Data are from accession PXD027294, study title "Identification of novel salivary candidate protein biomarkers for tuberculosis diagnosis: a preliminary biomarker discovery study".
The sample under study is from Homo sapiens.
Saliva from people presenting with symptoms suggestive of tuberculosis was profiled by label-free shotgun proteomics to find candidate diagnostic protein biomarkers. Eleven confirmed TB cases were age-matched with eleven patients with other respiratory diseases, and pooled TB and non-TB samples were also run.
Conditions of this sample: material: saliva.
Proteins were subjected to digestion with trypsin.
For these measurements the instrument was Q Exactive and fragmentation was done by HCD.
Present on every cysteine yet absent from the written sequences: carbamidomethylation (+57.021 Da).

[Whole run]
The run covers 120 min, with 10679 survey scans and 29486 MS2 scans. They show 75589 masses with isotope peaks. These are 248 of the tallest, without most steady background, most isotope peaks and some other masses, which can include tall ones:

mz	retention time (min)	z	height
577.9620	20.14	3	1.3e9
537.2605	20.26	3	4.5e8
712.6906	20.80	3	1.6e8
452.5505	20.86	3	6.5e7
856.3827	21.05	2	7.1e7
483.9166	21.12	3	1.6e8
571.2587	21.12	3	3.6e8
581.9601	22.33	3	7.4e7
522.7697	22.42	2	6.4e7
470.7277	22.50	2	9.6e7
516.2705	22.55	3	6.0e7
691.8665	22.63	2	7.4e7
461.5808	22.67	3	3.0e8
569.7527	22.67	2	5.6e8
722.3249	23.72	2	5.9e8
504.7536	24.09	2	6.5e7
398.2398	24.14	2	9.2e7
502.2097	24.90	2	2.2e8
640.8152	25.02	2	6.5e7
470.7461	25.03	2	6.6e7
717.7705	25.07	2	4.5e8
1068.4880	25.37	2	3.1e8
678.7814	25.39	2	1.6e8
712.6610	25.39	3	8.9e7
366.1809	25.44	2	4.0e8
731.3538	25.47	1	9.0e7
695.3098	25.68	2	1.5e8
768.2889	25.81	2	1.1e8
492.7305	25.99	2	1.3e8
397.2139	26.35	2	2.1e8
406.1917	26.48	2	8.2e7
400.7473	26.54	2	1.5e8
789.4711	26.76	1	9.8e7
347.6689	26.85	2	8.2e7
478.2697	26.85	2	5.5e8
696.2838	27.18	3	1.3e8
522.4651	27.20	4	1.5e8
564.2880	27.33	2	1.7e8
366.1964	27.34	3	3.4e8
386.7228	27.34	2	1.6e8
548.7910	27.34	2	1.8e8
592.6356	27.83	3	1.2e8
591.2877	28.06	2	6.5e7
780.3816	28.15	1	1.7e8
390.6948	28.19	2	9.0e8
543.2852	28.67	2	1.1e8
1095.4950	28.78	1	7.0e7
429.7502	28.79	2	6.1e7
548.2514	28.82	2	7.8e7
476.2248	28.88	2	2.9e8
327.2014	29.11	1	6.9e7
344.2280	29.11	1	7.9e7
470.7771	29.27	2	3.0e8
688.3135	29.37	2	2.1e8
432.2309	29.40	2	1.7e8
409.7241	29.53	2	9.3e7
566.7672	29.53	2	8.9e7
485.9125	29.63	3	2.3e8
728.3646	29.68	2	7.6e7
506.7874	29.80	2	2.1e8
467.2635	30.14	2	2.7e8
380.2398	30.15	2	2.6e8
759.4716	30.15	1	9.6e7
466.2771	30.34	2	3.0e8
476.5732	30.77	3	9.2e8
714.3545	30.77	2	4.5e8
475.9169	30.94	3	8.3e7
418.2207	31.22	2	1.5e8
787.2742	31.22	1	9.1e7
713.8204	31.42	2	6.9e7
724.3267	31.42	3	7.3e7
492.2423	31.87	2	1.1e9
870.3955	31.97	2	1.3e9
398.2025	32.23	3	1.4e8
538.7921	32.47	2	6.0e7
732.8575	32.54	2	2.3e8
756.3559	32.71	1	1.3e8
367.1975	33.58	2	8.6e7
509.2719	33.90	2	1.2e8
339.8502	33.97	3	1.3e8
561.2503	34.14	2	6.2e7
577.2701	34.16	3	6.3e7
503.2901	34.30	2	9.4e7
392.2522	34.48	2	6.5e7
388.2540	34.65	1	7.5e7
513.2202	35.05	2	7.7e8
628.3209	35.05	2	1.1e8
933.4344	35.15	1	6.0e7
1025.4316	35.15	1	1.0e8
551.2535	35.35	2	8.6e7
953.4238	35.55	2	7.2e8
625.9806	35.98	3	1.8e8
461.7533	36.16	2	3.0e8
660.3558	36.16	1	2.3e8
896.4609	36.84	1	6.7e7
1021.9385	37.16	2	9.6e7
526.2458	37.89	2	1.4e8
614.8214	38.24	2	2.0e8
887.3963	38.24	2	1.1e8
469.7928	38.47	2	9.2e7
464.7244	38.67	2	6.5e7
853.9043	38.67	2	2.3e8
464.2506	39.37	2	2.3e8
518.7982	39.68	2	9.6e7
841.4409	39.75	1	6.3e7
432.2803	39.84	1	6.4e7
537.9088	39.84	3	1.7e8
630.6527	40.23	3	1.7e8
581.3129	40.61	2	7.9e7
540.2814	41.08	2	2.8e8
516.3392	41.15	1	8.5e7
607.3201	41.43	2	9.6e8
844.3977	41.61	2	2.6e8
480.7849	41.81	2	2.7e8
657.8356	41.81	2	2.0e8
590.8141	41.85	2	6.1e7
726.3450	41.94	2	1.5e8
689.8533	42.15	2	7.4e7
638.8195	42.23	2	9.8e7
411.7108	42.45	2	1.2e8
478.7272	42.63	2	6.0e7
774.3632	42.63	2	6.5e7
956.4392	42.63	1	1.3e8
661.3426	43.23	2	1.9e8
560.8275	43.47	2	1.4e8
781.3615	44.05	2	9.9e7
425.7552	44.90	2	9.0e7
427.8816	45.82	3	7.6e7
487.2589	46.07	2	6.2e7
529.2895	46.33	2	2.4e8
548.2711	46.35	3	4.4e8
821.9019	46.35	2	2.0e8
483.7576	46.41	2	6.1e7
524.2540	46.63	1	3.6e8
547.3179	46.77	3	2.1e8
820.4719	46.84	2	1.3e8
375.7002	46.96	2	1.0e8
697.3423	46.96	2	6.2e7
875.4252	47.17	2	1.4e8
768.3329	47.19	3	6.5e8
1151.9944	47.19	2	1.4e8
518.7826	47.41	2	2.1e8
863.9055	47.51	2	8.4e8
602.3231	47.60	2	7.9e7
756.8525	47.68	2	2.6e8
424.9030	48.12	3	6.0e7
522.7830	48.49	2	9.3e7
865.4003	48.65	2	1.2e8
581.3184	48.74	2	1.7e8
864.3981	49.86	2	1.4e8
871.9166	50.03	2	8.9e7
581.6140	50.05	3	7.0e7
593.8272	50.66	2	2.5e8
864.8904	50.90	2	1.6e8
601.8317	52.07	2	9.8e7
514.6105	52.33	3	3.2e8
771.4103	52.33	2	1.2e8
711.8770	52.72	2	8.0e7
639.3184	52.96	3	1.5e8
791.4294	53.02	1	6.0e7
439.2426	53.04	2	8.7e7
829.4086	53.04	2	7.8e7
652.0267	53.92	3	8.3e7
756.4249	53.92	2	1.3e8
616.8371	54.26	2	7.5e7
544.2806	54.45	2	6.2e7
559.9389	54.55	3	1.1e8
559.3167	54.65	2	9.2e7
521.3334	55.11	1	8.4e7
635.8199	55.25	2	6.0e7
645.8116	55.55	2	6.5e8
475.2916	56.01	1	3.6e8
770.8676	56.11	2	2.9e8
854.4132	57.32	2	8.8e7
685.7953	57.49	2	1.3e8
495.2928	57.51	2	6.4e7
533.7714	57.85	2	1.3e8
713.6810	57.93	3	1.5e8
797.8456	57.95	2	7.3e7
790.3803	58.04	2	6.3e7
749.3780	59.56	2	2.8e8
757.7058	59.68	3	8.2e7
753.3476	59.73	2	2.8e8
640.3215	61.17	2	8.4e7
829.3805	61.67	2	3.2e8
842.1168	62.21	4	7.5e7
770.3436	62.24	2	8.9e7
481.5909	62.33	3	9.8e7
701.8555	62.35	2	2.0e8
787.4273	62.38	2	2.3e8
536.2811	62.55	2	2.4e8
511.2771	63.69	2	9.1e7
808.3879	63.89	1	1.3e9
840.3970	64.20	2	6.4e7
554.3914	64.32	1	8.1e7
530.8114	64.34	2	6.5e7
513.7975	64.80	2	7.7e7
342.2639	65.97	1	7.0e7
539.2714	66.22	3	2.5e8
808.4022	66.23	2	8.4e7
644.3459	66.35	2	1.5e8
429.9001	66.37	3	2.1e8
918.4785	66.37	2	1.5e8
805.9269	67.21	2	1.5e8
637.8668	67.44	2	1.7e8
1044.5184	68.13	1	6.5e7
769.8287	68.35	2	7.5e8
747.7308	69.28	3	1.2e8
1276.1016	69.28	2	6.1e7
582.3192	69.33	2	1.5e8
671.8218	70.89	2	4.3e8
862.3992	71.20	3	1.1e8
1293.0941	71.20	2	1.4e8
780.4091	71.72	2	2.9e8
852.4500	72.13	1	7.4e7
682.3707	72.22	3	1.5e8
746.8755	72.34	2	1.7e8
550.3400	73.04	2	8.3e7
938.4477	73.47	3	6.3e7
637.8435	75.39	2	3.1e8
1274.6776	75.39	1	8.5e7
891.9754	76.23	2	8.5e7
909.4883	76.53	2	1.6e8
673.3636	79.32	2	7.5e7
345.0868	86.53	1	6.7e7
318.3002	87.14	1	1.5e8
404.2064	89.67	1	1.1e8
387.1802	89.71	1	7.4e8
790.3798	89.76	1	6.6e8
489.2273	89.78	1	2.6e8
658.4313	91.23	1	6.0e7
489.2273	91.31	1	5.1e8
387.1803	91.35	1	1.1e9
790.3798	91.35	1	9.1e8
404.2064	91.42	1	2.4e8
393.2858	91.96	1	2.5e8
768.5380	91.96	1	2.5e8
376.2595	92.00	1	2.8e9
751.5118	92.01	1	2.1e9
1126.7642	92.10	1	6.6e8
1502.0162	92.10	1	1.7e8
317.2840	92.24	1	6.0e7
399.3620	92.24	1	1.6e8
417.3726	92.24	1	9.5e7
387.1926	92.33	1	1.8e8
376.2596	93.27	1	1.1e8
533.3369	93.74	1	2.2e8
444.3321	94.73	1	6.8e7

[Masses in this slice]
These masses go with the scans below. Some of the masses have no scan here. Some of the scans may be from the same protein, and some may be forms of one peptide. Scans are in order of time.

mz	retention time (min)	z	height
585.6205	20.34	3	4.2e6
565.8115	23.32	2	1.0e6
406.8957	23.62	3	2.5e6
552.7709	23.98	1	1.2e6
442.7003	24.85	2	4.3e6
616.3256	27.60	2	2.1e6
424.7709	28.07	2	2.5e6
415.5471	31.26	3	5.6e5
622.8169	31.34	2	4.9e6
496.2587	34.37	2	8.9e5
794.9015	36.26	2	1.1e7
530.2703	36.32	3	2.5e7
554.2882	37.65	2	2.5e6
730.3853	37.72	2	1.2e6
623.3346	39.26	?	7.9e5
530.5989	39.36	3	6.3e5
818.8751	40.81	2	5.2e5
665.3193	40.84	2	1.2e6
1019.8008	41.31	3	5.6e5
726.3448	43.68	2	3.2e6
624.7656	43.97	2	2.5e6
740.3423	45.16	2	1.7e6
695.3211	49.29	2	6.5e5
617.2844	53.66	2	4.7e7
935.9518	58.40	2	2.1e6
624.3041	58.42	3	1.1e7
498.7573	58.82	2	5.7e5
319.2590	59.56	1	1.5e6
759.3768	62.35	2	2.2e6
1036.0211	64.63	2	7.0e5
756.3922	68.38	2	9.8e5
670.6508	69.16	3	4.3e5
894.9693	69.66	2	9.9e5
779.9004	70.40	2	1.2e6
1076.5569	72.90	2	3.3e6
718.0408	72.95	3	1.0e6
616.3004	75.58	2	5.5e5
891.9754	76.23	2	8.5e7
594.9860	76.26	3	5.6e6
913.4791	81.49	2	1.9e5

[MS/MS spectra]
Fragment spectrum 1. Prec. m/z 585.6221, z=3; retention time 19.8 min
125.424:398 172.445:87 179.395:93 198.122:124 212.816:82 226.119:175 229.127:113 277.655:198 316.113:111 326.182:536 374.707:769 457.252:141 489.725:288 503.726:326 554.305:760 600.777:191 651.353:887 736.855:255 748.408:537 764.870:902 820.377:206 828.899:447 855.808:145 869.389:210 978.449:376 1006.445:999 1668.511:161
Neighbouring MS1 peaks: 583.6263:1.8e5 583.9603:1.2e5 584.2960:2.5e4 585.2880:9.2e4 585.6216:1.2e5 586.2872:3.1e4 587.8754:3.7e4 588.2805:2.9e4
Peak labels: none made
Candidates: unidentified

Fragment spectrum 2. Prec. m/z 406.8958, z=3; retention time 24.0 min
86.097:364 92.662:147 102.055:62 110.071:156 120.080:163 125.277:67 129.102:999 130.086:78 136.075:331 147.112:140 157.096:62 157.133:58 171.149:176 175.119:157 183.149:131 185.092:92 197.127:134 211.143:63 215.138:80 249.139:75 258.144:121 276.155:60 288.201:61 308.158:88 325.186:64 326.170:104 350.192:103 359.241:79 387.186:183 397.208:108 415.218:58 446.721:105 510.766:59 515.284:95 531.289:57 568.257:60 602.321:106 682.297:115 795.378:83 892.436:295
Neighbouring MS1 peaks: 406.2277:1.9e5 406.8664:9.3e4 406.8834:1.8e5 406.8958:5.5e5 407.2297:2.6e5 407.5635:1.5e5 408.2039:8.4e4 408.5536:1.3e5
Peak labels:
L/I immonium 86.097
E immonium 102.055
y1-H2O 129.102
y1-NH3 130.086
Y immonium 136.075
y1 147.112
a2 171.149
y2-H2O 258.144
y2 276.155
internal PLN 325.186
y3-H2O 387.186
y7^2 446.721
y8^2 510.766
y4 568.257
y5 682.297
y6 795.378
y7 892.436
Candidates:
1) VVKPLNYEEK, near certain

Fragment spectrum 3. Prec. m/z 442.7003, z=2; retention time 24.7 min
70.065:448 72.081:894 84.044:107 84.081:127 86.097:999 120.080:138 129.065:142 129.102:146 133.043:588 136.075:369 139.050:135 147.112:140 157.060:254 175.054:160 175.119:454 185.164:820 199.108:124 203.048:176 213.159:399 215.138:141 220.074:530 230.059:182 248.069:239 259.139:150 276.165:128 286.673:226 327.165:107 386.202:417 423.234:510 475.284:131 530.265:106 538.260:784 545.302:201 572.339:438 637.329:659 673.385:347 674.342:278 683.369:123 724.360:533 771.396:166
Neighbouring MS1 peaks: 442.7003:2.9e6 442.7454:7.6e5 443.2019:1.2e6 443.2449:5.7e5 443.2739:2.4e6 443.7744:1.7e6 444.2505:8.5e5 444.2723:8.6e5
Peak labels:
V immonium 72.081
F immonium 120.080
a1 133.043
y1 175.119
a2 220.074
b2-H2O 230.059
b2 248.069
y2-NH3 259.139
y2 276.165
y3 423.234
y4 538.260
y5 637.329
y6 724.360
Candidates:
1) CSVDFTR, near certain

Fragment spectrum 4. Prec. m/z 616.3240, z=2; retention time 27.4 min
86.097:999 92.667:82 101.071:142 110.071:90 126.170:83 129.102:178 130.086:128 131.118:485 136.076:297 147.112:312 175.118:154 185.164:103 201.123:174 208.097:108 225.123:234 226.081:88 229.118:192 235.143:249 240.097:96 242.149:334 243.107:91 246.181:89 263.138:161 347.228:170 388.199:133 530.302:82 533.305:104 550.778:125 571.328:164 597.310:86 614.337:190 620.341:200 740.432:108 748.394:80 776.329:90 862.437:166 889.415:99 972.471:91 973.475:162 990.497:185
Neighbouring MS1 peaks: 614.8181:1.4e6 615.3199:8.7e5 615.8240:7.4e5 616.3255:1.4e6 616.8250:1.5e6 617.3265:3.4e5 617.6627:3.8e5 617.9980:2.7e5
Peak labels:
L/I immonium 86.097
Q immonium 101.071
y1-H2O 129.102
y1-NH3 130.086
y1 147.112
internal TV 201.123
b2-NH3 225.123
b2 242.149
internal QN 243.107
y2 246.181
y3 347.228
y4 533.305
y9-H2O^2 550.778
y5 620.341
y6 748.394
y7 862.437
y8-NH3 973.475
y8 990.497
Candidates:
1) LQQNQSWTVK, near certain

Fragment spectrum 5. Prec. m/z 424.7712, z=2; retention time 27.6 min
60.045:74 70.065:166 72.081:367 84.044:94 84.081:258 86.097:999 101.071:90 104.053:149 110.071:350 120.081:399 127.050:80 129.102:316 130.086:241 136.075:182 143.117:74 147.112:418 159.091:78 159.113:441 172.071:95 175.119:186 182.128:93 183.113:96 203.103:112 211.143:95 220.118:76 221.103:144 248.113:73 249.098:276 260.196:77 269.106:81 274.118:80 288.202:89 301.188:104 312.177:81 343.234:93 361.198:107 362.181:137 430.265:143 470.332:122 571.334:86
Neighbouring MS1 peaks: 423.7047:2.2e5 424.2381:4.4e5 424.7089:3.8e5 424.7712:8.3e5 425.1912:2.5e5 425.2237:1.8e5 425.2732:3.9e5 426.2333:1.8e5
Peak labels:
P immonium 70.065
Q-NH3 immonium 84.044
K-NH3 immonium 84.081
L/I immonium 86.097
a1 101.071
H immonium 110.071
y1-H2O 129.102
y1-NH3 130.086
y1 147.112
internal LP 211.143
b2-H2O 248.113
b2-NH3 249.098
y2 260.196
b3-H2O 361.198
b3-NH3 362.181
y4 470.332
b5-H2O 571.334
Candidates:
1) QHLPLIK, very likely

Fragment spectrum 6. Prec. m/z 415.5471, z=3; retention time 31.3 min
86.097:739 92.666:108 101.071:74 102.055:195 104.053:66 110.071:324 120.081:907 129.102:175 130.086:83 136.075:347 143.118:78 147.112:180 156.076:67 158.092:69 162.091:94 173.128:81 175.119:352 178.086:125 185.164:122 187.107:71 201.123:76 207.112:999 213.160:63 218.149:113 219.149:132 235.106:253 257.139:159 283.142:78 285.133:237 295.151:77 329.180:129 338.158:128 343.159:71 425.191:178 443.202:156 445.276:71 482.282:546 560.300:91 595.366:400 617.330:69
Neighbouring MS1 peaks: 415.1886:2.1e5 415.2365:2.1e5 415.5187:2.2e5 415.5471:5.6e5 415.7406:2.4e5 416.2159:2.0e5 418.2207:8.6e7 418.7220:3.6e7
Peak labels:
L/I immonium 86.097
Q immonium 101.071
E immonium 102.055
H immonium 110.071
F immonium 120.081
y1-H2O 129.102
y1-NH3 130.086
y1 147.112
y2-NH3 201.123
y2 218.149
a2 257.139
b2 285.133
y3-NH3 329.180
b3-H2O 338.158
internal DVQ 343.159
b4-H2O 425.191
b4 443.202
y4 445.276
y5 560.300
Candidates:
1) HFASLEDVQAK, near certain

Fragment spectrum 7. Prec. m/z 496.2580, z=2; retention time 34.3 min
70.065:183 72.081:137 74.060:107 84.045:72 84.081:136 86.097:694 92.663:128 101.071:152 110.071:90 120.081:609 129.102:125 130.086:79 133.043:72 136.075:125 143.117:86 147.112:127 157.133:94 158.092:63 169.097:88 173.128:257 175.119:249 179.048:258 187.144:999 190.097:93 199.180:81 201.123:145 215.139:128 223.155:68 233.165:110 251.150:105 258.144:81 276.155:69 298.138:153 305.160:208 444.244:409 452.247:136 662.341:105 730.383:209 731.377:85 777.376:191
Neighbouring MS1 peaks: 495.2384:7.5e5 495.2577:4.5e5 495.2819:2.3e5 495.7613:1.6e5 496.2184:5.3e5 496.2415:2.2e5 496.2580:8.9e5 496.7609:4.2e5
Peak labels:
P immonium 70.065
E-H2O immonium 84.045
K-NH3 immonium 84.081
L/I immonium 86.097
F immonium 120.081
y1-H2O 129.102
y1-NH3 130.086
y1 147.112
a2 157.133
y2-H2O 258.144
y2 276.155
internal PAE 298.138
y4 444.244
Candidates:
1) LASEFPAEK, likely
2) TISQQSAEK, long shot
Different peptides fit this precursor.

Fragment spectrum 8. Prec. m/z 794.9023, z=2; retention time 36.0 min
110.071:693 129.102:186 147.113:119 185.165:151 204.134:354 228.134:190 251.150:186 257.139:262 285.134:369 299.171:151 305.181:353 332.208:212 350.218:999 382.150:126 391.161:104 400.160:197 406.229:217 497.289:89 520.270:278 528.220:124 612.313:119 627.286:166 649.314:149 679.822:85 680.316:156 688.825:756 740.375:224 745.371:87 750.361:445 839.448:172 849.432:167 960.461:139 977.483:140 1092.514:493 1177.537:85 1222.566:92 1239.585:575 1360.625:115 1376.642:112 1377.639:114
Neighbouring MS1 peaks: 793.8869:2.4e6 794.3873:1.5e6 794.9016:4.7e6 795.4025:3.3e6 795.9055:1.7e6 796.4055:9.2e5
Peak labels:
H immonium 110.071
y1-H2O 129.102
y1 147.113
a2 185.165
y2 204.134
internal QV 228.134
internal LH 251.150
internal HF-CO 257.139
internal HF 285.134
y3 305.181
b3-H2O 332.208
b3 350.218
internal FDQ 391.161
internal HFD 400.160
y4 406.229
b4 497.289
y5 520.270
internal HFDQ 528.220
b5 612.313
y6 649.314
y12-H2O^2 679.822
y12-NH3^2 680.316
y12^2 688.825
b6 740.375
y13^2 745.371
y7 750.361
y8 849.432
y9-NH3 960.461
y9 977.483
y10 1092.514
y11-NH3 1222.566
y11 1239.585
y12 1376.642
y12+i 1377.639
Candidates:
1) VLHFDQVTENTTGK, near certain

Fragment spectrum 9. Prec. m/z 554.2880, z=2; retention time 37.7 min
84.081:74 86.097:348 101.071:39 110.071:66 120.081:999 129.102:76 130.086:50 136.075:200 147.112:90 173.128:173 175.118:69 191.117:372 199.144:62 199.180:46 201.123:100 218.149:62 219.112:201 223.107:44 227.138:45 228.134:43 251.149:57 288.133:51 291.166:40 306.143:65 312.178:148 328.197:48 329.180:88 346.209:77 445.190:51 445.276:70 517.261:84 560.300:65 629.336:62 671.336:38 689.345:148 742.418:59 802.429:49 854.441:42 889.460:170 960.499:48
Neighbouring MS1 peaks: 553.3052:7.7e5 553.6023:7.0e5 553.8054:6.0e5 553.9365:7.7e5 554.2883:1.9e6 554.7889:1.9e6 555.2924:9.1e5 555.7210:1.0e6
Against scan 6, this peptide measures about 137.06 Da lighter. Recurring here: that scan's y1, y2, y4 and y5. Shifted by that mass: that scan's b4 to 306.143 (b3 here).
Peak labels:
K-NH3 immonium 84.081
L/I immonium 86.097
Q immonium 101.071
F immonium 120.081
y1-H2O 129.102
y1-NH3 130.086
y1 147.112
a2 191.117
y2-NH3 201.123
y2 218.149
b2 219.112
internal VQ 228.134
b3-H2O 288.133
b3 306.143
y3-H2O 328.197
y3-NH3 329.180
y3 346.209
internal SLED 445.190
y4 445.276
y5 560.300
y6-H2O 671.336
y6 689.345
y7 802.429
y8 889.460
y9 960.499
Candidates:
1) FASLEDVQAK, near certain

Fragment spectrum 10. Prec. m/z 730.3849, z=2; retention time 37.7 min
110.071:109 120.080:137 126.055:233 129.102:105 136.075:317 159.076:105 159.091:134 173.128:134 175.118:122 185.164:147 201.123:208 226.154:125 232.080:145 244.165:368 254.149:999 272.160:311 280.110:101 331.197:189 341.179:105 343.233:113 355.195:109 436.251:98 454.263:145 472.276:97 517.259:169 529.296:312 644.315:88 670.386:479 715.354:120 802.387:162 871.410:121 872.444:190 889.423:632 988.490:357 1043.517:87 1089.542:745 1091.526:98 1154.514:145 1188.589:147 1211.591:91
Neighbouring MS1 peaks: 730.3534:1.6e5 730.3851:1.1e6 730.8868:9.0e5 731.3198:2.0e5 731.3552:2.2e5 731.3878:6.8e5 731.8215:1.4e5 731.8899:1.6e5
Peak labels:
y1 175.118
a3 343.233
b4-H2O 454.263
b4 472.276
y7-H2O 871.410
y7 889.423
y8 988.490
b9 1043.517
y9 1089.542
Candidates:
1) IKETVDQ(deam)VEELR, likely

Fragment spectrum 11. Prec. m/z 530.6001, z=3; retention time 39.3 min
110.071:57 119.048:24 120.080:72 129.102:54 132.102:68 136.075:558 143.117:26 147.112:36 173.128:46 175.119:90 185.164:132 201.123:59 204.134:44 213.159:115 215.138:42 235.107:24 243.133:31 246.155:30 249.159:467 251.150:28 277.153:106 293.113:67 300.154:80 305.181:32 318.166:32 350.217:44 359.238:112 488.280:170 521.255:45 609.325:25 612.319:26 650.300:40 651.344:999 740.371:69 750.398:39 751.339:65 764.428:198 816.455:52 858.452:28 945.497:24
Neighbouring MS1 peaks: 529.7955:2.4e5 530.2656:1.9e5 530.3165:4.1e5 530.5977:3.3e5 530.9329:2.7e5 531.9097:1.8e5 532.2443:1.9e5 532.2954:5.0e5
Compared with scan 8, this peptide measures about 0.99 Da heavier. Shared peaks include scan 8's b3, b6, y1, y2 and y3. Shifted by that mass: that scan's y5 to 521.255, y6 to 650.300, y7 to 751.339.
Peak labels:
H immonium 110.071
F immonium 120.080
y1-H2O 129.102
y1 147.112
a2 185.164
y2 204.134
b2 213.159
y3 305.181
b3 350.217
y5 521.255
y6 650.300
b6 740.371
y7 751.339
Candidates:
1) VLHFDQVTEN(deam)TTGK, very likely

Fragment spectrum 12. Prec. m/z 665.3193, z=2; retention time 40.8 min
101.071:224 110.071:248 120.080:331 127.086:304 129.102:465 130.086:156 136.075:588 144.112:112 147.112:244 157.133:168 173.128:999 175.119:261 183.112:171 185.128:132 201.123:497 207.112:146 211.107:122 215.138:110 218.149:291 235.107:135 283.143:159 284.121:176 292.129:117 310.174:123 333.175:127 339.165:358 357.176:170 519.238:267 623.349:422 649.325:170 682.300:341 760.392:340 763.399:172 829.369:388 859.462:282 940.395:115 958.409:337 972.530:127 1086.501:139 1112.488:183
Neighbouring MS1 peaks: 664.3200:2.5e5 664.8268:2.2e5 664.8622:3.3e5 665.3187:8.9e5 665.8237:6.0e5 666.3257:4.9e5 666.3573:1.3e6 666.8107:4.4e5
Peak labels:
F immonium 120.080
y1-H2O 129.102
y1-NH3 130.086
Y immonium 136.075
y1 147.112
a2 173.128
b2-H2O 183.112
b2 201.123
y2 218.149
y3 333.175
y5 519.238
y6 682.300
y7 829.369
y8-H2O 940.395
y8 958.409
b9 1112.488
Candidates:
1) SLK(carb)EFYGEDAK, toss-up
2) (carb)-SLKEFYGEDAK, long shot
The peaks do not settle the modification site.

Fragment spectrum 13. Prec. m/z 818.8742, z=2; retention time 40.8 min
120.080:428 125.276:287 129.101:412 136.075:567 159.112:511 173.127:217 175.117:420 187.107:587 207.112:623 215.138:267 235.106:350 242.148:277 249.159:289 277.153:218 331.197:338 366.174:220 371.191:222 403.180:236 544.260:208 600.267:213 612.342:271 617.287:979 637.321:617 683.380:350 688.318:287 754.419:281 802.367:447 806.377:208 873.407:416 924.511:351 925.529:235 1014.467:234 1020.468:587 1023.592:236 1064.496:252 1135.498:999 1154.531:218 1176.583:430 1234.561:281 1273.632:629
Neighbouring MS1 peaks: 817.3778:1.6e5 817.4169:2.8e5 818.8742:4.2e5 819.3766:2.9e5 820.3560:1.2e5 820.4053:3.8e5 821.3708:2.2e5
Peak labels:
F immonium 120.080
a2 159.112
y1 175.117
b2 187.107
b4 403.180
y5-NH3 600.267
b6 617.287
y6 688.318
y7 802.367
y8 873.407
b10 1020.468
y10 1135.498
y11 1234.561
Candidates:
1) SVESVDFANAPEESR, near certain

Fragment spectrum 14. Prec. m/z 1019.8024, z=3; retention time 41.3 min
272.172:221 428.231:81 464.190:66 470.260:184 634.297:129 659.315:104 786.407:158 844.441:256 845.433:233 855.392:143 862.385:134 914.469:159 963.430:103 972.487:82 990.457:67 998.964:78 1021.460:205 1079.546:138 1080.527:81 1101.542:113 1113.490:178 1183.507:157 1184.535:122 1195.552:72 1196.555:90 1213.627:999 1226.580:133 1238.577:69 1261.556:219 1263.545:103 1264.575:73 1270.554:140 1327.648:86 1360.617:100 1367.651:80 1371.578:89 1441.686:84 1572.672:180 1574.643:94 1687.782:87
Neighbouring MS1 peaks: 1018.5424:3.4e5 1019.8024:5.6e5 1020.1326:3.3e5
Peak labels:
y2 272.172
b5 659.315
y8 862.385
y9 963.430
b10 1113.490
y11 1183.507
b11 1226.580
y12 1270.554
b12 1327.648
y13 1371.578
y16 1572.672
Candidates:
1) MELERPGGNEITRGGSTSYGTGSETESPR via the M+2 peak, very likely

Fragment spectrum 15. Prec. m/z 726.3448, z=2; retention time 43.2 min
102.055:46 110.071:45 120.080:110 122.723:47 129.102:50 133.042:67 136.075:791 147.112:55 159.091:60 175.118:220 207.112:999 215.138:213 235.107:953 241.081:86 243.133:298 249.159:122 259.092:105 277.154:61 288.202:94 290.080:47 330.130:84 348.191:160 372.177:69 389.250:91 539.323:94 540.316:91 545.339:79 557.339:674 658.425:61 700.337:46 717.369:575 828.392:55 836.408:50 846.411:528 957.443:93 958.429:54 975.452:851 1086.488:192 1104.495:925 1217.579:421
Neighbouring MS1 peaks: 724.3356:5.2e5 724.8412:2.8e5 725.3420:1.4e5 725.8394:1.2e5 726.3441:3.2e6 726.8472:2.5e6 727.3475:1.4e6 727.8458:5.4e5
Peak labels:
E immonium 102.055
C(cam) immonium 133.042
Y immonium 136.075
y1 175.118
a2 207.112
internal TL 215.138
b2 235.107
internal EE-H2O 241.081
internal LE 243.133
internal YL-CO 249.159
internal EE 259.092
internal YL 277.154
y2 288.202
internal EC 290.080
b3 348.191
internal LEE 372.177
y3 389.250
y5-H2O 539.323
y5-NH3 540.316
y5 557.339
y6-NH3 700.337
y6 717.369
y7-H2O 828.392
y7 846.411
y8-H2O 957.443
y8-NH3 958.429
y8 975.452
y9-H2O 1086.488
y9 1104.495
y10 1217.579
Candidates:
1) AYLEEECPATLR, near certain

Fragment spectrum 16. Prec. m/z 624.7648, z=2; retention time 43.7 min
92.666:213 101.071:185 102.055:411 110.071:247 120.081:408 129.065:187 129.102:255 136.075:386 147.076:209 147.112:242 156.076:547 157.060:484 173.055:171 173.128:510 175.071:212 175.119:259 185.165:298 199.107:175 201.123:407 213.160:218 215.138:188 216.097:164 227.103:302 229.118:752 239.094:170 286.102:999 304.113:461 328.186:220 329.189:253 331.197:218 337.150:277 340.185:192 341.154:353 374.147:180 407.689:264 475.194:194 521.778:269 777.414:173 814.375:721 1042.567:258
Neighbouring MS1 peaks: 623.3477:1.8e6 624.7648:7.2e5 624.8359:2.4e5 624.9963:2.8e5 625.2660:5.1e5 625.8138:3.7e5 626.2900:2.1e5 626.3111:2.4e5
Peak labels:
E immonium 102.055
H immonium 110.071
a2 147.076
y1 156.076
b2-H2O 157.060
b2 175.071
b3-H2O 286.102
b3 304.113
internal PEL 340.185
y3 374.147
y7^2 407.689
y4 475.194
y7 814.375
Candidates:
1) SSEMPELTSMH, near certain

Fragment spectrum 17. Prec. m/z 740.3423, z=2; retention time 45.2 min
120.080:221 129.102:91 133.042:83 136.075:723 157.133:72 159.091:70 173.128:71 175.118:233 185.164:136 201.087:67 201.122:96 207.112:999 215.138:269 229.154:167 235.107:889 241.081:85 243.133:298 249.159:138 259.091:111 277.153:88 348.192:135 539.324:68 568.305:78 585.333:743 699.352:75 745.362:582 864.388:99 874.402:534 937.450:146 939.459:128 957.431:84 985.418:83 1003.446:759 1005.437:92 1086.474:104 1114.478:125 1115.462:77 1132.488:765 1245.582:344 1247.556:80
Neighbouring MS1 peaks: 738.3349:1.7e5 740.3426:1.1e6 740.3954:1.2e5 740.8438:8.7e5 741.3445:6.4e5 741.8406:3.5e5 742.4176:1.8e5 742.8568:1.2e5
Against scan 15, this peptide measures about 28.00 Da heavier. Recurring here: that scan's b2, b3 and y1. Moved by the same mass: scan 15's y5 to 585.333, y6 to 745.362, y7 to 874.402, y8 to 1003.446, y9 to 1132.488.
Peak labels:
C(cam) immonium 133.042
Y immonium 136.075
y1 175.118
internal AT(fo) 201.087
a2 207.112
internal LE-CO 215.138
b2 235.107
internal EE-H2O 241.081
internal LE 243.133
internal YL-CO 249.159
internal EE 259.091
internal YL 277.153
b3 348.192
y5-NH3 568.305
y5 585.333
y6 745.362
y7 874.402
y8 1003.446
y9-H2O 1114.478
y9-NH3 1115.462
y9 1132.488
y10 1245.582
Candidates:
1) AYLEEECPAT(fo)LR, very likely

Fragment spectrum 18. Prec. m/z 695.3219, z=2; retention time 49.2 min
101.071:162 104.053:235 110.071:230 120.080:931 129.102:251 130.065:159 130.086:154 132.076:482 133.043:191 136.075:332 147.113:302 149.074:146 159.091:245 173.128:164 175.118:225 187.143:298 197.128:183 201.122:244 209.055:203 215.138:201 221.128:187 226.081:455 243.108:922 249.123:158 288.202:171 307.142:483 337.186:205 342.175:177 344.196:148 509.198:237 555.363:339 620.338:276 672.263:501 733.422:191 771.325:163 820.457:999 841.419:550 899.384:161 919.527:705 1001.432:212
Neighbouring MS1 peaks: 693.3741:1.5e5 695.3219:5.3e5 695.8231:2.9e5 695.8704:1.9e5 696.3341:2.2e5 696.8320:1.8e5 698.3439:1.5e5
Peak labels:
Q immonium 101.071
F immonium 120.080
y1-H2O 129.102
y1-NH3 130.086
C(cam) immonium 133.043
Y immonium 136.075
y1 147.113
a2 187.143
b2-H2O 197.128
b2 215.138
y2 307.142
b3-H2O 344.196
y4 509.198
y5 672.263
y6 771.325
y7 899.384
Candidates:
1) LTFEQVYSDCK, near certain

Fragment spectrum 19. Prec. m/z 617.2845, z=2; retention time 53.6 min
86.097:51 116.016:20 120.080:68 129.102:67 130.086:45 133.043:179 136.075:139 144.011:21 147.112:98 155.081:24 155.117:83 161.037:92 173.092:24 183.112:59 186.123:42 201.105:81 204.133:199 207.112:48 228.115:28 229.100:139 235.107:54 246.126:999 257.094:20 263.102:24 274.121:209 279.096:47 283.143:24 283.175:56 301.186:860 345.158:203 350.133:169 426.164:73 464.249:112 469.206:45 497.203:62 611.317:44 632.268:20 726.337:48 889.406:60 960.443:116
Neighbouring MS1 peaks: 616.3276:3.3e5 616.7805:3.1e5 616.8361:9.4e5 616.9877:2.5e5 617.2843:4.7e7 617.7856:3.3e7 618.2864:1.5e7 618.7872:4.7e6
Peak labels:
L/I immonium 86.097
F immonium 120.080
y1-H2O 129.102
y1-NH3 130.086
a1 133.043
Y immonium 136.075
y1 147.112
internal PG 155.081
y2-H2O 186.123
y2 204.133
internal AY-CO 207.112
internal AY 235.107
a2 246.126
internal DF 263.102
b2 274.121
internal YD 279.096
y3-H2O 283.175
y3 301.186
b3 345.158
internal AYD 350.133
internal YDF 426.164
y4 464.249
internal AYDF 497.203
y5 611.317
y6 726.337
y7 889.406
y8 960.443
Candidates:
1) CLAYDFYPGK, near certain

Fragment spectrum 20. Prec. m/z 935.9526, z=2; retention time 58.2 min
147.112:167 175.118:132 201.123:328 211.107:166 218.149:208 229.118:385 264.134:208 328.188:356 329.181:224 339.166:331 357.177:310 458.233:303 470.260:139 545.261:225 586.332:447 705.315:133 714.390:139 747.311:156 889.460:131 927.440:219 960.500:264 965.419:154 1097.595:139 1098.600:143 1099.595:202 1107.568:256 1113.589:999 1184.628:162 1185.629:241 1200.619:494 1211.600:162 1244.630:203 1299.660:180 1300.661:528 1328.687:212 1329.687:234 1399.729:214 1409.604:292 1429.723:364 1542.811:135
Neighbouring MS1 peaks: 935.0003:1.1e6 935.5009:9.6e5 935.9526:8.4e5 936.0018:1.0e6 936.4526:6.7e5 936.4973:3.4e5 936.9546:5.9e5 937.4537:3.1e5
Against scan 9, this peptide measures about 763.33 Da heavier. The peaks in common include scan 9's y1, y2, y8 and y9.
Peak labels:
y1 147.112
y2-NH3 201.123
y2 218.149
a2 264.134
y3-NH3 329.181
b6-NH3 747.311
y8 889.460
p-NH3^2 927.440
y9 960.500
b8-NH3 965.419
y10 1107.568
y11 1244.630
b12-NH3 1409.604
Candidates:
1) QYTSFHFASLEDVQAK, very likely

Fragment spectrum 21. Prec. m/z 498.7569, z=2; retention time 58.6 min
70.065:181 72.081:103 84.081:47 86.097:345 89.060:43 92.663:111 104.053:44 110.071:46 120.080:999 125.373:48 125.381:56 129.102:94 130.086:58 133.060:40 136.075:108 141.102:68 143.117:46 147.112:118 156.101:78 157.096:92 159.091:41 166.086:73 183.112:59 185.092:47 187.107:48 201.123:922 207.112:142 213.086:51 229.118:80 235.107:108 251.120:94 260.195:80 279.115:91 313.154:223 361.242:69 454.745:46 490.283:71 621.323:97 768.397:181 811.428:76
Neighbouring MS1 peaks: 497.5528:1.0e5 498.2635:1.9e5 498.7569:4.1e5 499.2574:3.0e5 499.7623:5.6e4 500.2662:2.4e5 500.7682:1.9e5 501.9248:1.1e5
Peak labels:
K-NH3 immonium 84.081
L/I immonium 86.097
M immonium 104.053
F immonium 120.080
y1-H2O 129.102
y1-NH3 130.086
y1 147.112
a2 201.123
b2 229.118
internal FM-CO 251.120
y2 260.195
internal FM 279.115
y3 361.242
y4 490.283
y5 621.323
y6 768.397
Candidates:
1) DIFMETLK, near certain

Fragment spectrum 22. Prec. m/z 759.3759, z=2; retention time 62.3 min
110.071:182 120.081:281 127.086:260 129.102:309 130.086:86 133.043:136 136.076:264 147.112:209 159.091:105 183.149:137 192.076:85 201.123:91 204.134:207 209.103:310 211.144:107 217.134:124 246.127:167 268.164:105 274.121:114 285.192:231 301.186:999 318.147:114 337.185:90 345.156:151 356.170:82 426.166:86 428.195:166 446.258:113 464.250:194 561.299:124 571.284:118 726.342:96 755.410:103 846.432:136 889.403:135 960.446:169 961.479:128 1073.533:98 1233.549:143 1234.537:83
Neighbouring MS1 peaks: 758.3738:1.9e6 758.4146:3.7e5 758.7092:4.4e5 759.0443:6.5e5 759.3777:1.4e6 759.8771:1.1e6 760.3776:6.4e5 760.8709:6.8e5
Compared with scan 19, this peptide measures about 284.18 Da heavier. Recurring here: that scan's y1, y2, y3, y4, y6, y7 and y8.
Peak labels:
F immonium 120.081
y1-H2O 129.102
y1-NH3 130.086
C(cam) immonium 133.043
Y immonium 136.076
y1 147.112
y2 204.134
internal CL-CO 246.127
b2-NH3 268.164
internal CL 274.121
b2 285.192
y3 301.186
internal CLA 345.156
internal YDF 426.166
b3-NH3 428.195
y4 464.250
y6 726.342
y7 889.403
y8 960.446
y9 1073.533
y10 1233.549
Candidates:
1) LK(carb)CLAYDFYPGK, likely
2) (carb)-LKCLAYDFYPGK, long shot
The peaks do not settle the modification site.

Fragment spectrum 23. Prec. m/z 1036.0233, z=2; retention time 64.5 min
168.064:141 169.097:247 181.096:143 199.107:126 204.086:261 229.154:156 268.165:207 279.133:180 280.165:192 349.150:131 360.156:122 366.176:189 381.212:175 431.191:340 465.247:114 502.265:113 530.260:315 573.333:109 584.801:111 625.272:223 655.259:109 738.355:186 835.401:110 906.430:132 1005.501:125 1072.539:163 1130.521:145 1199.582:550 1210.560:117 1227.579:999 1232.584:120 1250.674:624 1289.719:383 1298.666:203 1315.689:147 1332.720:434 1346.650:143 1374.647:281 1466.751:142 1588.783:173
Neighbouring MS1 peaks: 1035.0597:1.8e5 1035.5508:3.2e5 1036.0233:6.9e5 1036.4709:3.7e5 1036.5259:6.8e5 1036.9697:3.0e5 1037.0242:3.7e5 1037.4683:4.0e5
Peak labels:
b4-H2O 366.176
b5-H2O 465.247
y5 573.333
y10 1130.521
y11-NH3 1210.560
y11 1227.579
y12 1374.647
y14 1588.783
Candidates:
1) ANPTVTLFPPSS(fo)EELQANK, long shot
2) ANPTVTLFPPS(fo)SEELQANK, long shot
The peaks do not settle the modification site.

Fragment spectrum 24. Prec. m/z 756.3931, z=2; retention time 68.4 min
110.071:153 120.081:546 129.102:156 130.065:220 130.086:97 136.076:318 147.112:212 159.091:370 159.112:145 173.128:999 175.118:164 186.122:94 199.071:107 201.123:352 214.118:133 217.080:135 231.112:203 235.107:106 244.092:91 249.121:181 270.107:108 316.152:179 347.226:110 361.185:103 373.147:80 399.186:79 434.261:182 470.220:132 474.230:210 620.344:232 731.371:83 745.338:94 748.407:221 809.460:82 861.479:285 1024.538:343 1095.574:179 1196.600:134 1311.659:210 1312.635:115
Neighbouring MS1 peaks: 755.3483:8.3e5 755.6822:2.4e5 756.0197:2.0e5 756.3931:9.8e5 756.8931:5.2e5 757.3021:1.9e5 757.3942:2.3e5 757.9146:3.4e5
Peak labels:
y1-H2O 129.102
y1-NH3 130.086
Y immonium 136.076
y1 147.112
W immonium 159.091
a2 173.128
internal S(fo)T-H2O 199.071
b2 201.123
internal S(fo)T 217.080
internal AY 235.107
b3 316.152
y3 347.226
b4-H2O 399.186
y4 434.261
b5-H2O 470.220
internal WSSL 474.230
y5 620.344
y6-NH3 731.371
y6 748.407
y7 861.479
y8 1024.538
y9 1095.574
y11 1311.659
Candidates:
1) SIS(fo)TAYLQWSSLK, likely
2) SIST(fo)AYLQWSSLK, long shot
The peaks do not settle the modification site.

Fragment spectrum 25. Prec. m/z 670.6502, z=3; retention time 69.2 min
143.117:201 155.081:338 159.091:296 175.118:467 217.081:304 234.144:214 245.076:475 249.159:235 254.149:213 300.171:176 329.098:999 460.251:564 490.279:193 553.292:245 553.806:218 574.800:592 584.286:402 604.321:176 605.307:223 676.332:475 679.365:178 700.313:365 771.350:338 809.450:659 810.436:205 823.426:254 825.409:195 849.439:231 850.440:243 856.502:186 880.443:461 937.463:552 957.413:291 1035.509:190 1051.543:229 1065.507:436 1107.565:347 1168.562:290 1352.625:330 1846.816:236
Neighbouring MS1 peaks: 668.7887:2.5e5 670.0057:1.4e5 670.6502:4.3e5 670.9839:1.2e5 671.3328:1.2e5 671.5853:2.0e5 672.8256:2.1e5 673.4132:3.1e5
Peak labels:
y1 175.118
a2 217.081
b2 245.076
y10^2 584.286
y12^2 676.332
y5 700.313
y6 771.350
y8 957.413
b10-H2O 1035.509
b11 1168.562
Candidates:
1) DEFPGIPSPLDAAVECHR, very likely

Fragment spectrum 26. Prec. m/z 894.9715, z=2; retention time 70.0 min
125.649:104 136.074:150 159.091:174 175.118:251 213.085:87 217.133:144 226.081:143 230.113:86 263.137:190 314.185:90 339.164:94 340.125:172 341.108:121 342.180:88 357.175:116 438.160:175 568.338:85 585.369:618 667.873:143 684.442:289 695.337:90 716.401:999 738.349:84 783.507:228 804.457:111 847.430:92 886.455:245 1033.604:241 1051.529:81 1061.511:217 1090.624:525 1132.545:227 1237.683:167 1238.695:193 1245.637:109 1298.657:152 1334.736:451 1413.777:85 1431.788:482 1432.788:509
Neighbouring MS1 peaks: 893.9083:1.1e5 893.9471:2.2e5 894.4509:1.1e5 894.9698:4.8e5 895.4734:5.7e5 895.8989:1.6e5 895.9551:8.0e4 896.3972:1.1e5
Peak labels:
Y immonium 136.074
y1 175.118
internal DP 213.085
b2-NH3 226.081
internal YV 263.137
b3-H2O 340.125
b3-NH3 341.108
internal PPF 342.180
b4-NH3 438.160
y5-NH3 568.338
y5 585.369
y12^2 667.873
y6 684.442
y13^2 716.401
y7 783.507
p-NH3^2 886.455
y9 1033.604
y10 1090.624
y11 1237.683
y11+i 1238.695
y12 1334.736
y13-H2O 1413.777
y13 1431.788
y13+i 1432.788
Candidates:
1) QNDPPFGSYVVPITVR, near certain

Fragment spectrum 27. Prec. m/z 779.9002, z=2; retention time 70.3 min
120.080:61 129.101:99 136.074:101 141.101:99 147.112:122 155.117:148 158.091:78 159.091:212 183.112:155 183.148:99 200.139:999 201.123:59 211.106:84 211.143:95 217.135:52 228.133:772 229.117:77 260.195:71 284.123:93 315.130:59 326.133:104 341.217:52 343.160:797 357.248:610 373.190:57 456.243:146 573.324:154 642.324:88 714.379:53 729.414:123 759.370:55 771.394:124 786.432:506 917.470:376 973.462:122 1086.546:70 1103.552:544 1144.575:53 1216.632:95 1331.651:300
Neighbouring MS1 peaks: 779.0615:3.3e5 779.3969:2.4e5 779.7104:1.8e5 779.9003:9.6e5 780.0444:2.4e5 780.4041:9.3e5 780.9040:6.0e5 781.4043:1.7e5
Peak labels:
y1-H2O 129.101
y1 147.112
W immonium 159.091
internal PL-CO 183.148
a2 200.139
internal ID-CO 201.123
b2-NH3 211.106
internal PL 211.143
b2 228.133
internal ID 229.117
y2 260.195
b3-NH3 326.133
b3 343.160
y3 357.248
b4 456.243
y5 573.324
b5 642.324
y7 729.414
y8 786.432
y9 917.470
y10 1103.552
y11 1216.632
y12 1331.651
Candidates:
1) NIDIWMGGVSEPLK, near certain

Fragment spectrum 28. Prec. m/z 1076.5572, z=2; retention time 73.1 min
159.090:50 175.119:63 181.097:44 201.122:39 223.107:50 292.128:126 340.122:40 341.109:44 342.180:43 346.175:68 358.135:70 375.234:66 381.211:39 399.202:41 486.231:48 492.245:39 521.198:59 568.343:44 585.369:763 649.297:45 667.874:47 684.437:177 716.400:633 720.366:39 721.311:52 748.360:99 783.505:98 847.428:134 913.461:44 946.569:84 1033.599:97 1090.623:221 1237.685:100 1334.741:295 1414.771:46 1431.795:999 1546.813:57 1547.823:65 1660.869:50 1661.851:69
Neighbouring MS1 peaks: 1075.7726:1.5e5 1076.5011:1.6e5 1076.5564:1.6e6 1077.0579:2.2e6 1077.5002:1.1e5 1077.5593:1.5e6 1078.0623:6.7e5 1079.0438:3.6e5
Compared with scan 26, this peptide measures about 363.17 Da heavier. Recurring here: scan 26's y7, y9, y10, y11, y12, y12^2, y13 and y13^2.
Peak labels:
y1 175.119
b2 201.122
internal YQ 292.128
internal PPF 342.180
b3-H2O 346.175
internal QND 358.135
y3 375.234
internal PPFG 399.202
internal PPFGS 486.231
b4 492.245
internal YQND 521.198
y5-NH3 568.343
y5 585.369
internal PPFGSY 649.297
y12^2 667.874
y6 684.437
y13^2 716.400
b6 721.311
y7 783.505
y8 946.569
y9 1033.599
y10 1090.623
y11 1237.685
y12 1334.741
y13-NH3 1414.771
y13 1431.795
y14 1546.813
y14+i 1547.823
y15 1660.869
Candidates:
1) LSYQNDPPFGSYVVPITVR, near certain

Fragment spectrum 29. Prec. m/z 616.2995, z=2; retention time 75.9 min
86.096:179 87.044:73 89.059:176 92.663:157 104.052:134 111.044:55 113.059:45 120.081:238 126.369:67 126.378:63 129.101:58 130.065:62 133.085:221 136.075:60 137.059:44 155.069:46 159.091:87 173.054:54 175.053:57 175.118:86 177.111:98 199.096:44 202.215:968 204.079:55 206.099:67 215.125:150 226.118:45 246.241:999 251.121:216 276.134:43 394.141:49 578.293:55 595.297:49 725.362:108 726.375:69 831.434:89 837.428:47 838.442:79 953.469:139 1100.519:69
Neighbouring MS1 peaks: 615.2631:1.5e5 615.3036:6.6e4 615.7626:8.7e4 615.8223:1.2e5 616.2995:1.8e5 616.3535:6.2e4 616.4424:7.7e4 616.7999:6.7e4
Peak labels:
L/I immonium 86.096
M immonium 104.052
F immonium 120.081
y1 175.118
a2 251.121
b3 394.141
y4 578.293
y5 725.362
y6 838.442
y7 953.469
y8 1100.519
Candidates:
1) MFDLFQQFR, very likely

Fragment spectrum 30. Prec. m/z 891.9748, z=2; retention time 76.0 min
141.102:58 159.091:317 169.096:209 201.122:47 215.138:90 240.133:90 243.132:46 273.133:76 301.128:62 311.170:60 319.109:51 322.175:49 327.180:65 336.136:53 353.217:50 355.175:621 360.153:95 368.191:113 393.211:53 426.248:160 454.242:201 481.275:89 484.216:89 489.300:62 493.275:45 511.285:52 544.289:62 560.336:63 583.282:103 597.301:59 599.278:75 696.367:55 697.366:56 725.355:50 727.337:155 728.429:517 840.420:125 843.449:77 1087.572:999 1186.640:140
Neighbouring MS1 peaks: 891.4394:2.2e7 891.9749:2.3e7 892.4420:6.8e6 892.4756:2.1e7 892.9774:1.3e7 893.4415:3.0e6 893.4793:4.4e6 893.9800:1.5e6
Peak labels:
internal PA-CO 141.102
W immonium 159.091
internal PA 169.096
a2 215.138
internal PAA 240.133
b2 243.132
b3-H2O 322.175
internal PAW 355.175
internal PFD 360.153
internal PAAQ 368.191
b4-H2O 393.211
internal PAWV 454.242
internal PAAQI 481.275
y4 489.300
y10^2 544.289
y5 560.336
b5 597.301
internal PFDPAA 599.278
b6 696.367
y7 728.429
y8 843.449
y10 1087.572
y11 1186.640
Candidates:
1) EIPAWVPFDPAAQITK, very likely

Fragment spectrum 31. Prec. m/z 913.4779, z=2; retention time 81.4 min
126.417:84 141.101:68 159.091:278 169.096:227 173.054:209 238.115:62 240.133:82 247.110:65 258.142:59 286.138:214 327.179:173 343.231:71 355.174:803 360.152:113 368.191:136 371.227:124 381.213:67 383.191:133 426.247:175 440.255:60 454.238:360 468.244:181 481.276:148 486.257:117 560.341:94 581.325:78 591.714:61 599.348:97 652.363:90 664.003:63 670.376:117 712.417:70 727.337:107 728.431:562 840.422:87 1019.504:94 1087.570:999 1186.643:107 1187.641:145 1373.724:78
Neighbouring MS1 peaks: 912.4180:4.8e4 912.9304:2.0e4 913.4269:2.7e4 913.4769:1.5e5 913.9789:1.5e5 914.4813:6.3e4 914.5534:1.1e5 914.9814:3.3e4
Compared with scan 30, the neutral mass is about 43.01 Da heavier. The peaks in common include that scan's y5, y7, y10 and y11. Moved by the same mass: that scan's b2 to 286.138.
Peak labels:
internal PA-CO 141.101
W immonium 159.091
internal PA 169.096
b1 173.054
internal PAA 240.133
a2 258.142
b2 286.138
y3-H2O 343.231
internal PAW 355.174
internal PFD 360.152
internal PAAQ 368.191
b3 383.191
b4 454.238
internal PAAQI 481.276
y5 560.341
y7 728.431
y10 1087.570
y11 1186.643
y11+i 1187.641
Candidates:
1) (carb)-EIPAWVPFDPAAQITK, very likely

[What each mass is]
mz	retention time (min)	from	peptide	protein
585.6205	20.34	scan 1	unassigned	-
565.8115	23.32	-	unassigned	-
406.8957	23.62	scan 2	VVKPLNYEEK	DSC2
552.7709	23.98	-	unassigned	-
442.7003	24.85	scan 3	CSVDFTR	LTA4H
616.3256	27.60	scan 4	LQQNQSWTVK	NCCRP1
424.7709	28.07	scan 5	QHLPLIK	FGA
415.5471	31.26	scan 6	HFASLEDVQAK	SERPINB3
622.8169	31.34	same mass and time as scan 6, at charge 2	HFASLEDVQAK	SERPINB3
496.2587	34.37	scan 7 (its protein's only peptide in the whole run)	LASEFPAEK (uncertain)	KIAA1755, if the peptide is right (rests on one peptide)
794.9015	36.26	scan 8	VLHFDQVTENTTGK	SERPINB3
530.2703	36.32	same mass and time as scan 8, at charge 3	VLHFDQVTENTTGK	SERPINB3
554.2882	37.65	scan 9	FASLEDVQAK	SERPINB3
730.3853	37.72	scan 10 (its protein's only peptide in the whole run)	IKETVDQ(deam)VEELR (uncertain)	DYNC1H1, if the peptide is right (rests on one peptide)
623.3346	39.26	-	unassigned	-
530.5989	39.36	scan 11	VLHFDQVTEN(deam)TTGK	SERPINB3
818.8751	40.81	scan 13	SVESVDFANAPEESR	SERPINB3
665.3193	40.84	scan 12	SLK(carb)EFYGEDAK (site uncertain)	ALDH3A1
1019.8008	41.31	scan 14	MELERPGGNEITRGGSTSYGTGSETESPR via the M+2 peak	FGA
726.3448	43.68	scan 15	AYLEEECPATLR	AZGP1
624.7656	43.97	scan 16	SSEMPELTSMH	MPO
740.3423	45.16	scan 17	AYLEEECPAT(fo)LR	AZGP1
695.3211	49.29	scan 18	LTFEQVYSDCK	PROM1
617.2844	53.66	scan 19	CLAYDFYPGK	AZGP1
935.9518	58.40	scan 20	QYTSFHFASLEDVQAK	SERPINB3
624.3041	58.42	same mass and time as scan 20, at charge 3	QYTSFHFASLEDVQAK	SERPINB3
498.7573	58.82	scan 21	DIFMETLK	AZGP1
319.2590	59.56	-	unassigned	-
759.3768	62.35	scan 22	LK(carb)CLAYDFYPGK (site uncertain)	AZGP1
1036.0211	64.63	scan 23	ANPTVTLFPPSS(fo)EELQANK (only a guess)	Immunoglobulin lambda-1 light chain (P0DOX8) (or a close relative), if the peptide is right
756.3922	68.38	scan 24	SIS(fo)TAYLQWSSLK (site uncertain)	IGHV5-51 (or a close relative)
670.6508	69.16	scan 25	DEFPGIPSPLDAAVECHR	HPX
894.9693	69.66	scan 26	QNDPPFGSYVVPITVR	DSC2
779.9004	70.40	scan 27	NIDIWMGGVSEPLK	MPO
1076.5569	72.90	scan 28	LSYQNDPPFGSYVVPITVR	DSC2
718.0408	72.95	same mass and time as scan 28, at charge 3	LSYQNDPPFGSYVVPITVR	DSC2
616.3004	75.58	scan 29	MFDLFQQFR	SERPINB3 (or a close relative)
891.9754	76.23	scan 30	EIPAWVPFDPAAQITK	AZGP1
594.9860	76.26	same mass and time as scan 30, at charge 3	EIPAWVPFDPAAQITK	AZGP1
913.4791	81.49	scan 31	(carb)-EIPAWVPFDPAAQITK	AZGP1

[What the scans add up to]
- Scans 2, 26 and 28: 3 peptides of Desmocollin-2 (DSC2, Q02487). These scans cover residues 419-428 and 635-653 of its 901 residues.
- Scans 5 and 14: 2 peptides of Fibrinogen alpha chain (FGA, P02671). These scans cover residues 219-225 and 259-287 of its 866 residues.
- Scans 6, 8, 9, 11, 13, 20 and 29: 6 peptides of Serpin B3 (SERPINB3, P29508). These scans cover residues 12-20, 56-69, 130-144 and 215-230 of its 390 residues. 1 of the peptides could also come from a close relative.
- Scans 15, 17, 19, 21, 22, 30 and 31: 5 peptides of Zinc-alpha-2-glycoprotein (AZGP1, P25311). These scans cover residues 95-102, 150-165, 180-191 and 223-234 of its 298 residues.
- Scans 16 and 27: 2 peptides of Myeloperoxidase (MPO, P05164). These scans cover residues 406-416 and 639-652 of its 745 residues.